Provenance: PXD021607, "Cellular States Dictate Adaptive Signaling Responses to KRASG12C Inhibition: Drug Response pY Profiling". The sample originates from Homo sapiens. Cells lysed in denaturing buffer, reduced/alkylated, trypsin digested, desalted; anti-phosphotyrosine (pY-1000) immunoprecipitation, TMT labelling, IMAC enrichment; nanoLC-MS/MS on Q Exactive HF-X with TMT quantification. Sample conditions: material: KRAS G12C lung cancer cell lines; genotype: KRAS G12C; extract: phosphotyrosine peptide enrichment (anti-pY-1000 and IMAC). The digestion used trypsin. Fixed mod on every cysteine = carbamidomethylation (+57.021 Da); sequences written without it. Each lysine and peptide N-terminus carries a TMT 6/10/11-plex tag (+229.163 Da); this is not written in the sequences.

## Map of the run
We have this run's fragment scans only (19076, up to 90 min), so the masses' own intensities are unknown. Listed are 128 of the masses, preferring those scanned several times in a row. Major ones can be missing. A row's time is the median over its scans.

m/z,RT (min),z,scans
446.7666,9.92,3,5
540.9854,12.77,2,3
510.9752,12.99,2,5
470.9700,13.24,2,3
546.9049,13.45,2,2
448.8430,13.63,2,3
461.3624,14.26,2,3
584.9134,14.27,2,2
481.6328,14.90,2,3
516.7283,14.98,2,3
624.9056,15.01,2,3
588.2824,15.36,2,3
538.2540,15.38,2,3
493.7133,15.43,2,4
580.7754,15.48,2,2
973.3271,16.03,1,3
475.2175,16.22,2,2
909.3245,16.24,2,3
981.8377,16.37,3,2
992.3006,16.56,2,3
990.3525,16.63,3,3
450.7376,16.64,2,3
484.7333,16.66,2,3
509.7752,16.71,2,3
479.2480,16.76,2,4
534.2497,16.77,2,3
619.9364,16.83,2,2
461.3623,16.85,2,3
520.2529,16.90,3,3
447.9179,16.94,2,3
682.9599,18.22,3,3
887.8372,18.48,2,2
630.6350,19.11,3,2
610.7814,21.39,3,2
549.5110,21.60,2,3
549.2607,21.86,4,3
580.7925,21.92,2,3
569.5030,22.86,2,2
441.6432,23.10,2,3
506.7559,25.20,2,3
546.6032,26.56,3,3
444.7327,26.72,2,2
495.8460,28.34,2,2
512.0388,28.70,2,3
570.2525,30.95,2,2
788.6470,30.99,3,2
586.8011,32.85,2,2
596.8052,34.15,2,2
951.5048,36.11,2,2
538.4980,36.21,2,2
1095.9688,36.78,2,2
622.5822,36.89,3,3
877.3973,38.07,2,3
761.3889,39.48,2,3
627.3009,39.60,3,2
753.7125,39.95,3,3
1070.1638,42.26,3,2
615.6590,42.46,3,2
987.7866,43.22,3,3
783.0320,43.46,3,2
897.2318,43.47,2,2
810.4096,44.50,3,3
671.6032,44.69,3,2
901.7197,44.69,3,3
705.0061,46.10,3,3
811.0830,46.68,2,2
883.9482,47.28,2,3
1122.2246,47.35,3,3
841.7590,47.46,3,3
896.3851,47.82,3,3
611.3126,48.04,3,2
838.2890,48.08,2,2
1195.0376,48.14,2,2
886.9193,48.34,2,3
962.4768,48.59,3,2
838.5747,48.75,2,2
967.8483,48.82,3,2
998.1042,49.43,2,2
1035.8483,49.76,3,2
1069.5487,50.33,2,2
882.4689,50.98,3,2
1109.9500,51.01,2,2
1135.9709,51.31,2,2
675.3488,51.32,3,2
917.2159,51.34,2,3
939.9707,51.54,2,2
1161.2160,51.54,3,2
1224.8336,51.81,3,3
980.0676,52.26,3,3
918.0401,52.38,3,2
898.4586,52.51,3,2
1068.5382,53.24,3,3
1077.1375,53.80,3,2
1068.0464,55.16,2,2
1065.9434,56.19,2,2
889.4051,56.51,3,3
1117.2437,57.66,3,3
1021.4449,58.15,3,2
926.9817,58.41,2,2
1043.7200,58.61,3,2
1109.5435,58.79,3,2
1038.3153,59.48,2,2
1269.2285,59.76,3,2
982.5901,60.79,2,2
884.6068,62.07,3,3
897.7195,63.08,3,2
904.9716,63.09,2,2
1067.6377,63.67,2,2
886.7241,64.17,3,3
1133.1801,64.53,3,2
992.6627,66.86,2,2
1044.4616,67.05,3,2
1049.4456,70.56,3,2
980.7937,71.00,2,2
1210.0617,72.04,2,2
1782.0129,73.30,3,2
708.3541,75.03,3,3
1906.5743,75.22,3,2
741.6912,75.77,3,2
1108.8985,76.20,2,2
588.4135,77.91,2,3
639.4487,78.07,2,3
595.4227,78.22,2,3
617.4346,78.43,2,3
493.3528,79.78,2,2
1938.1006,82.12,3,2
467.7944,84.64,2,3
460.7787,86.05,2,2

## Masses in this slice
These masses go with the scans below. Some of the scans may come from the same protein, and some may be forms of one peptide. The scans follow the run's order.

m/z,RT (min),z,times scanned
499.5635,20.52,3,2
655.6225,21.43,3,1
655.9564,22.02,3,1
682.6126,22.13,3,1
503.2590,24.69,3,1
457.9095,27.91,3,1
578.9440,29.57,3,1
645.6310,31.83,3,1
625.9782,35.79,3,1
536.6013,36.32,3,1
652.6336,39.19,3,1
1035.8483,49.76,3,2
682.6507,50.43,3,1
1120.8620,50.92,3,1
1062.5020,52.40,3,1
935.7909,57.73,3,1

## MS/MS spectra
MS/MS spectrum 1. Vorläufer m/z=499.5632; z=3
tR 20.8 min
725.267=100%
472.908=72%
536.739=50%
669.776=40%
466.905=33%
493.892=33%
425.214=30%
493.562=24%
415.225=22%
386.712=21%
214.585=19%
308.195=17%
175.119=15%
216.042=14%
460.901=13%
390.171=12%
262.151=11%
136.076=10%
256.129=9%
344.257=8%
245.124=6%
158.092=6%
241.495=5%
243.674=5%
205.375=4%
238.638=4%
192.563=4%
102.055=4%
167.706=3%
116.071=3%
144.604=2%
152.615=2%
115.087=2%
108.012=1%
Assigned peaks: 725.267: y5 | 536.739: b6^2 | 466.905: precursor-98^3 | 493.892: precursor-17^3 | 425.214: y3 | 493.562: precursor-18^3 | 415.225: b5^2 | 386.712: b4^2 | 175.119: y1 | 216.042: imm(Y(ph)) | 262.151: y2 | 136.076: imm(Y) | 245.124: y2-17 | 158.092: y1-17 | 102.055: imm(E)
Leading candidate: RQEEGY[+79.9663]YSR
Reliability: probable
From: Afadin (AFDN, P55196)

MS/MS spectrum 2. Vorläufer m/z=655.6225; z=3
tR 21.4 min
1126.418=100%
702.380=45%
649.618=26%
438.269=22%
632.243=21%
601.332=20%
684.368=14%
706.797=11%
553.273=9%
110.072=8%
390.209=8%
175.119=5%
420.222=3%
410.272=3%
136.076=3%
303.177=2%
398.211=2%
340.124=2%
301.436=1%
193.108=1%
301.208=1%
Assigned peaks: 1126.418: y8 | 702.380: b4 | 649.618: precursor-18^3 | 438.269: b2 | 632.243: y9^2 | 601.332: b3 | 684.368: b4-18 | 706.797: b9^2 | 553.273: y4 | 110.072: imm(H) | 390.209: y3 | 175.119: y1 | 420.222: b5^2 | 410.272: a2 | 136.076: imm(Y) | 303.177: y2 | 340.124: HSD internal | 301.208: b1
Leading candidate: AHYTHSDY[+79.9663]QYSQR
Reliability: confident
From: Plakophilin-2 (PKP2, Q99959)

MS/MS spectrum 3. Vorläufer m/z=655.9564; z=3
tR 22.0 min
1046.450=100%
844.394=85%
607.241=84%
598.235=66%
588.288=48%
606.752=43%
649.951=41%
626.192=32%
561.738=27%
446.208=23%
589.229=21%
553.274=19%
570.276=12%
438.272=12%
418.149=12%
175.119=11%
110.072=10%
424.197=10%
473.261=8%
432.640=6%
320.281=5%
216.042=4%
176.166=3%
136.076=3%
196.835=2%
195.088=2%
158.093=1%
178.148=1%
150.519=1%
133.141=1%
Assigned peaks: 1046.450: y8 | 844.394: y6 | 649.951: precursor-17^3 | 553.274: y4 | 438.272: b2 | 175.119: y1 | 110.072: imm(H) | 216.042: imm(Y(ph)) | 136.076: imm(Y) | 158.093: y1-17
Leading candidate: AHY[+79.9663]THSDYQYSQR picked at isotope +1
Reliability: likely
From: Plakophilin-2 (PKP2, Q99959), if the peptide is right

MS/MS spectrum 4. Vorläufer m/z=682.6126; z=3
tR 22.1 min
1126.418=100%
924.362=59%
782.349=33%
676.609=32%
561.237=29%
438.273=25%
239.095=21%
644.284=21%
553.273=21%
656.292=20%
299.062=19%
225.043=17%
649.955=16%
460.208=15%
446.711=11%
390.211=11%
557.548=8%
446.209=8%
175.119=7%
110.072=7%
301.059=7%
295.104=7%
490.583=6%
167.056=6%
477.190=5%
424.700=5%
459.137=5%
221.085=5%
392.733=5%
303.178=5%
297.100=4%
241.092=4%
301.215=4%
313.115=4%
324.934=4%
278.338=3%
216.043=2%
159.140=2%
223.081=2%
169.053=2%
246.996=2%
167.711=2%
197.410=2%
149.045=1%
Assigned peaks: 1126.418: y8 | 924.362: y6 | 782.349: b4 | 676.609: precursor-17^3 | 561.237: b7^2 | 438.273: b2 | 553.273: y4 | 460.208: b5^2 | 390.211: y3 | 175.119: y1 | 110.072: imm(H) | 303.178: y2 | 216.043: imm(Y(ph))
Leading candidate: AHY[+79.9663]THSDY[+79.9663]QYSQR picked at isotope +1
Reliability: likely
Not ruled out: AHY[+79.9663]THSDYQY[+79.9663]SQR picked at isotope +1 (unlikely)
Positional isomers that this scan does not fully resolve.
From: Plakophilin-2 (PKP2, Q99959)

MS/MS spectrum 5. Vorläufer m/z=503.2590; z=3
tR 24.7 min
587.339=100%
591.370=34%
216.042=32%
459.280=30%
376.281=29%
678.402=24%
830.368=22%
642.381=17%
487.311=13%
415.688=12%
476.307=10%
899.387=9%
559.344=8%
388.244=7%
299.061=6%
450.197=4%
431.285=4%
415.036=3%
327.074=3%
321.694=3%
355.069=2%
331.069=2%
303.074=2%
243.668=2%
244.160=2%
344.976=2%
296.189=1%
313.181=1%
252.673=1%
Assigned peaks: 587.339: b4 | 591.370: y3 | 216.042: imm(Y(ph)) | 459.280: b3 | 376.281: y1 | 678.402: y4 | 830.368: b5 | 487.311: y2-17 | 899.387: b6-18 | 559.344: a4 | 388.244: b2 | 431.285: a3 | 331.069: Y[+79.9663]S internal | 303.074: Y[+79.9663]S-28 internal | 244.160: y2-17^2 | 296.189: y3^2 | 252.673: y2^2
Leading candidate: GTAQY[+79.9663]SSQK
Reliability: confident
From: Plakophilin-2 (PKP2, Q99959)

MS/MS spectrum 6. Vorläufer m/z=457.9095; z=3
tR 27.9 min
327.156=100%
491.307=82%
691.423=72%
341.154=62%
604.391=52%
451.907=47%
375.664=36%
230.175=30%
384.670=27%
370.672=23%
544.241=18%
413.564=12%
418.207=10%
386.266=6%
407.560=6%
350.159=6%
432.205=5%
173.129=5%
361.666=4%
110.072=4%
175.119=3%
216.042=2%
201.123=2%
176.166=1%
Assigned peaks: 491.307: y2 | 691.423: y4 | 341.154: b3^2 | 604.391: y3 | 451.907: precursor-18^3 | 375.664: b4-18^2 | 384.670: b4^2 | 544.241: b2 | 432.205: b5-18^2 | 173.129: SL-28 internal | 110.072: imm(H) | 216.042: imm(Y(ph)) | 201.123: SL internal
Leading candidate: AY[+79.9663]HSLKD
Reliability: probable
From: Plakophilin-2 (PKP2, Q99959)

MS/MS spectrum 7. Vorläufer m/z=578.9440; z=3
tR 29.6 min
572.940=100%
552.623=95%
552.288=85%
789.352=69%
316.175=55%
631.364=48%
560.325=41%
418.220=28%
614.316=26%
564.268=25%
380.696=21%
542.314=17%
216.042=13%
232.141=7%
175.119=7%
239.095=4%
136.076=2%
Assigned peaks: 572.940: precursor-18^3 | 316.175: y5^2 | 631.364: b5 | 560.325: b4 | 418.220: y3 | 614.316: y5-17 | 380.696: y6^2 | 542.314: b4-18 | 216.042: imm(Y(ph)) | 232.141: y2 | 175.119: y1 | 136.076: imm(Y)
Leading candidate: AGTTATY[+79.9663]EGRWGR
Reliability: probable
Not ruled out: AGTTAT[+79.9663]YEGRWGR (unlikely)
Positional isomers that this scan does not fully resolve.
From: Plakophilin-2 (PKP2, Q99959)

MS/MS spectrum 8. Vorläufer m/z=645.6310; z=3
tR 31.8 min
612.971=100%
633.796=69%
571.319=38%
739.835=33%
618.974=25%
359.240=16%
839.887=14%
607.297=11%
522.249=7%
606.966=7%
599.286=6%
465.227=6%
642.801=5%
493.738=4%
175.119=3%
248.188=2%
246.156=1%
Assigned peaks: 612.971: precursor-98^3 | 633.796: b10-98^2 | 571.319: y5 | 739.835: b12-98^2 | 359.240: y3 | 522.249: b7^2 | 599.286: b9^2 | 465.227: b5^2 | 493.738: b6^2 | 175.119: y1 | 246.156: y2
Leading candidate: Y[+79.9663]RSVNGGPGS[+79.9663]PDLAR
Reliability: probable
Not ruled out: YRS[+79.9663]VNGGPGS[+79.9663]PDLAR (unlikely)
Positional isomers that this scan does not fully resolve.
From: Protocadherin-7 (PCDH7, O60245)

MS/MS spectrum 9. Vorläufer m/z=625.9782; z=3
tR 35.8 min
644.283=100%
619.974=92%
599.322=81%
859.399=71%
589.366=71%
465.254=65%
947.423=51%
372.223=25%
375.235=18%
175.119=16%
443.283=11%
Assigned peaks: 644.283: b10^2 | 619.974: precursor-18^3 | 589.366: y5 | 465.254: b8^2 | 947.423: y7 | 372.223: b6^2 | 375.235: y3 | 175.119: y1 | 443.283: b3
Leading candidate: GGVGSRADY[+79.9663]DTLSLR
Reliability: probable
From: Plakophilin-3 (PKP3, Q9Y446)

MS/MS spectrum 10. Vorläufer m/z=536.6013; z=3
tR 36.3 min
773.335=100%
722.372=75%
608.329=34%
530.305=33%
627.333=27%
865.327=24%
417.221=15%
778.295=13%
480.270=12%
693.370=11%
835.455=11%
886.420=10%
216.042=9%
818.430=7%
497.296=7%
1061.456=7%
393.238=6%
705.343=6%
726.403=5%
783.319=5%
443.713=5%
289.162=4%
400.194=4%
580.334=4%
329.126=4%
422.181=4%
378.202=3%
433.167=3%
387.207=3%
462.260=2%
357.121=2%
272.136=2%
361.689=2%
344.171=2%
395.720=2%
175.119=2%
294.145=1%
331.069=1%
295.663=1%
Assigned peaks: 773.335: y5 | 722.372: b4 | 608.329: b3 | 530.305: y4 | 417.221: y3 | 480.270: b2 | 835.455: b5 | 886.420: y6 | 216.042: imm(Y(ph)) | 818.430: b5-17 | 1061.456: b6-17 | 393.238: b1 | 705.343: b4-17 | 443.713: y6^2 | 289.162: y2 | 400.194: y3-17 | 580.334: a3 | 329.126: IY[+79.9663]-28 internal | 462.260: b2-18 | 357.121: IY[+79.9663] internal | 272.136: y2-17 | 175.119: y1
Leading candidate: YSQNIY[+79.9663]IQNR
Reliability: confident
From: Plakophilin-2 (PKP2, Q99959)

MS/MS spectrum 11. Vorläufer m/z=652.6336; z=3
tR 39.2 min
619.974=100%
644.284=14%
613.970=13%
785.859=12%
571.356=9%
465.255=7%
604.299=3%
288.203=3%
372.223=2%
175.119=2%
Compared with scan 9, the neutral mass is about 79.97 Da heavier. Shared peaks include scan 9's b6^2, b8^2, b10^2 and y1.
Assigned peaks: 619.974: precursor-98^3 | 644.284: b10^2 | 785.859: b13-98^2 | 571.356: y5-98 | 465.255: b8^2 | 288.203: y2 | 372.223: b6^2 | 175.119: y1
Leading candidate: GGVGSRADY[+79.9663]DTLS[+79.9663]LR
Reliability: possible
Not ruled out: GGVGSRADY[+79.9663]DT[+79.9663]LSLR (unlikely)
Positional isomers that this scan does not fully resolve.
From: Plakophilin-3 (PKP3, Q9Y446)

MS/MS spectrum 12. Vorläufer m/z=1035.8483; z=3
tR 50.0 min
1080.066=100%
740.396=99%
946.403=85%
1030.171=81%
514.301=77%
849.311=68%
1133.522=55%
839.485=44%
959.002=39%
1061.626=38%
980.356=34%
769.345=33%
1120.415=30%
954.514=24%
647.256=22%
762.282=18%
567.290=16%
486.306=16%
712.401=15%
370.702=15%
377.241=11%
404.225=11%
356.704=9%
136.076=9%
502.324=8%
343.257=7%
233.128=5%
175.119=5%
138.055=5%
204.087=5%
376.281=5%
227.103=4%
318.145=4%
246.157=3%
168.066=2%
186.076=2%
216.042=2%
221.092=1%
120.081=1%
Assigned peaks: 1080.066: b18^2 | 946.403: y8 | 1133.522: y19^2 | 839.485: b7 | 959.002: b16^2 | 954.514: b8 | 136.076: imm(Y) | 343.257: b1 | 175.119: y1 | 216.042: imm(Y(ph))
Leading candidate: LGPGGLDDRYSLVSEQLEPAATSTY[+79.9663]R picked at isotope +1
Reliability: possible
From: Plakophilin-3 (PKP3, Q9Y446), if the peptide is right

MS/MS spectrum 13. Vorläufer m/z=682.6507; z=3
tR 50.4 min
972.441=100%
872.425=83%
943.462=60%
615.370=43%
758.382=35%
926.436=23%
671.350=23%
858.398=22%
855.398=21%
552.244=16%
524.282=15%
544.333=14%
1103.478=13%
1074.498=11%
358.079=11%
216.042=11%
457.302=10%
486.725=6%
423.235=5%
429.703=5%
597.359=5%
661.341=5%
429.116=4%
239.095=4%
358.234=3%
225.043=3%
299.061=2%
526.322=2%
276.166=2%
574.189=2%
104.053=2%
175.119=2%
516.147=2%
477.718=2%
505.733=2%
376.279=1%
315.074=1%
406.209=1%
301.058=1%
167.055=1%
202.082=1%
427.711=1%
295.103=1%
Assigned peaks: 972.441: b6 | 872.425: y7 | 943.462: y8 | 615.370: b4 | 758.382: y6 | 926.436: y8-17 | 671.350: y5 | 858.398: b5 | 855.398: y7-17 | 524.282: y4 | 544.333: b3 | 1103.478: b7 | 1074.498: y9 | 358.079: Y[+79.9663]N internal | 216.042: imm(Y(ph)) | 457.302: b2 | 423.235: y3 | 597.359: b4-18 | 429.116: AY[+79.9663]N internal | 526.322: b3-18 | 276.166: y2 | 104.053: imm(M) | 175.119: y1 | 516.147: SAY[+79.9663]N internal | 315.074: AY[+79.9663] internal | 406.209: y3-17 | 202.082: NS internal | 427.711: y7-18^2
Leading candidate: QVSAY[+79.9663]NMANSFTFTR
Reliability: confident
From: Plexin-A3 (PLXNA3, P51805)

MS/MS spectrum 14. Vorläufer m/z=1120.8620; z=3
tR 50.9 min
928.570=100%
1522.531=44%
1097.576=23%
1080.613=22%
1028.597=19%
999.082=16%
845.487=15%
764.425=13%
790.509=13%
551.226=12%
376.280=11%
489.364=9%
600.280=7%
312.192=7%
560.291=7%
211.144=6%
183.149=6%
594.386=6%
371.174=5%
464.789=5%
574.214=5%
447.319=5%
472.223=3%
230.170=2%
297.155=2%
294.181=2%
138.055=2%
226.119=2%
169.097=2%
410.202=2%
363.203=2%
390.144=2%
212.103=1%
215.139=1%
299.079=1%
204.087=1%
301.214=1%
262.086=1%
Assigned peaks: 928.570: y6 | 1522.531: b11 | 764.425: y11^2 | 376.280: y1 | 489.364: y2 | 600.280: PLCTQ internal | 312.192: PIT internal | 560.291: b4 | 211.144: PI internal | 183.149: PI-28 internal | 371.174: PLC internal | 464.789: y6^2 | 472.223: TPLC internal | 230.170: intact tag | 294.181: PIT-18 internal | 226.119: QP internal | 390.144: CTQ internal | 212.103: NP internal | 215.139: IT internal | 262.086: CT internal
Leading candidate: ASGDY[+79.9663]DNDCTNPITPLCTQPDQVIK
Reliability: probable
From: WD repeat-containing protein 48 (WDR48, Q8TAF3)

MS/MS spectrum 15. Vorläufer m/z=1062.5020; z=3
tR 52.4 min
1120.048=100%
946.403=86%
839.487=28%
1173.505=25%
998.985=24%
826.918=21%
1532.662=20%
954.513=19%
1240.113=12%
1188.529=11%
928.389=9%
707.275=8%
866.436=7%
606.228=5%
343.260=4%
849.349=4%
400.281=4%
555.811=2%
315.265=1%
Assigned peaks: 1120.048: b18^2 | 946.403: y8 | 839.487: b7 | 1173.505: y19^2 | 998.985: b16^2 | 826.918: b13^2 | 1532.662: y13 | 954.513: b8 | 1188.529: y10 | 928.389: y8-18 | 707.275: y5 | 606.228: y4 | 343.260: b1 | 849.349: y7 | 400.281: b2 | 555.811: b9^2 | 315.265: a1
Leading candidate: LGPGGLDDRY[+79.9663]SLVSEQLEPAATSTY[+79.9663]R picked at isotope +1
Reliability: probable
From: Plakophilin-3 (PKP3, Q9Y446)

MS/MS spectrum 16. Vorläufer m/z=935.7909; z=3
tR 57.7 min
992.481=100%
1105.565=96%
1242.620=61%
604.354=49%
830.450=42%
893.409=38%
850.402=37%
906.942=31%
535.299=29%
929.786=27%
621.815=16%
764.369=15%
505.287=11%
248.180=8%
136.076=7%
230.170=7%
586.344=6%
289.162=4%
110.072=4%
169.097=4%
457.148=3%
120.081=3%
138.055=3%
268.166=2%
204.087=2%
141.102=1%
Assigned peaks: 992.481: y9 | 1105.565: y10 | 1242.620: y11 | 604.354: b4 | 830.450: b6 | 893.409: y8 | 850.402: b12^2 | 906.942: b13^2 | 535.299: y5 | 929.786: precursor-17^3 | 621.815: y11^2 | 764.369: y7 | 505.287: b3 | 136.076: imm(Y) | 230.170: intact tag | 586.344: b4-18 | 289.162: y3 | 110.072: imm(H) | 120.081: imm(F)
Leading candidate: TSSVPEY[+79.9663]VYNLHLVENDFVGGR picked at isotope +1
Reliability: possible
Not ruled out: TSSVPEYVY[+79.9663]NLHLVENDFVGGR picked at isotope +1 (possible)
Positional isomers that this scan does not fully resolve.
From: Plakophilin-2 (PKP2, Q99959)

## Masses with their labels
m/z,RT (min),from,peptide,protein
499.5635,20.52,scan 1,RQEEGY[+79.9663]YSR,AFDN
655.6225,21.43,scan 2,AHYTHSDY[+79.9663]QYSQR,PKP2
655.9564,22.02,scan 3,AHY[+79.9663]THSDYQYSQR picked at isotope +1 (uncertain),"PKP2, if the peptide is right"
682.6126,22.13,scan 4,AHY[+79.9663]THSDY[+79.9663]QYSQR picked at isotope +1 (site uncertain),PKP2
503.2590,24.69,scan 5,GTAQY[+79.9663]SSQK,PKP2
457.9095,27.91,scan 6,AY[+79.9663]HSLKD,PKP2
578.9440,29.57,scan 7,AGTTATY[+79.9663]EGRWGR (site uncertain),PKP2
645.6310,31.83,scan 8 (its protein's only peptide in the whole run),Y[+79.9663]RSVNGGPGS[+79.9663]PDLAR (site uncertain),PCDH7 (rests on one peptide)
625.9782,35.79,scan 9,GGVGSRADY[+79.9663]DTLSLR,PKP3
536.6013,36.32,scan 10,YSQNIY[+79.9663]IQNR,PKP2
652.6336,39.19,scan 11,GGVGSRADY[+79.9663]DTLS[+79.9663]LR (site uncertain),PKP3
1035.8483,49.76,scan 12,LGPGGLDDRYSLVSEQLEPAATSTY[+79.9663]R picked at isotope +1 (uncertain),"PKP3, if the peptide is right"
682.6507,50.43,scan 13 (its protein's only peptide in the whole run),QVSAY[+79.9663]NMANSFTFTR,PLXNA3 (rests on one peptide)
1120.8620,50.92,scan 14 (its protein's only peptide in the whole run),ASGDY[+79.9663]DNDCTNPITPLCTQPDQVIK,WDR48 (rests on one peptide)
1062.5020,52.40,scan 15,LGPGGLDDRY[+79.9663]SLVSEQLEPAATSTY[+79.9663]R picked at isotope +1,PKP3
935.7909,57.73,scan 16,TSSVPEY[+79.9663]VYNLHLVENDFVGGR picked at isotope +1 (site uncertain),PKP2

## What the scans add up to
- Scans 2, 4, 5, 6, 7, 10 and 16: 6 peptides of Plakophilin-2 (PKP2, Q99959). These scans cover residues 80-101, 113-134, 159-171, 626-635 and 875-881 of its 881 residues. Scan 3 may belong here too.
- Scans 9, 11 and 15: 2 peptides of Plakophilin-3 (PKP3, Q9Y446). These scans cover residues 168-182 and 186-211 of its 797 residues. Scan 12 may belong here too.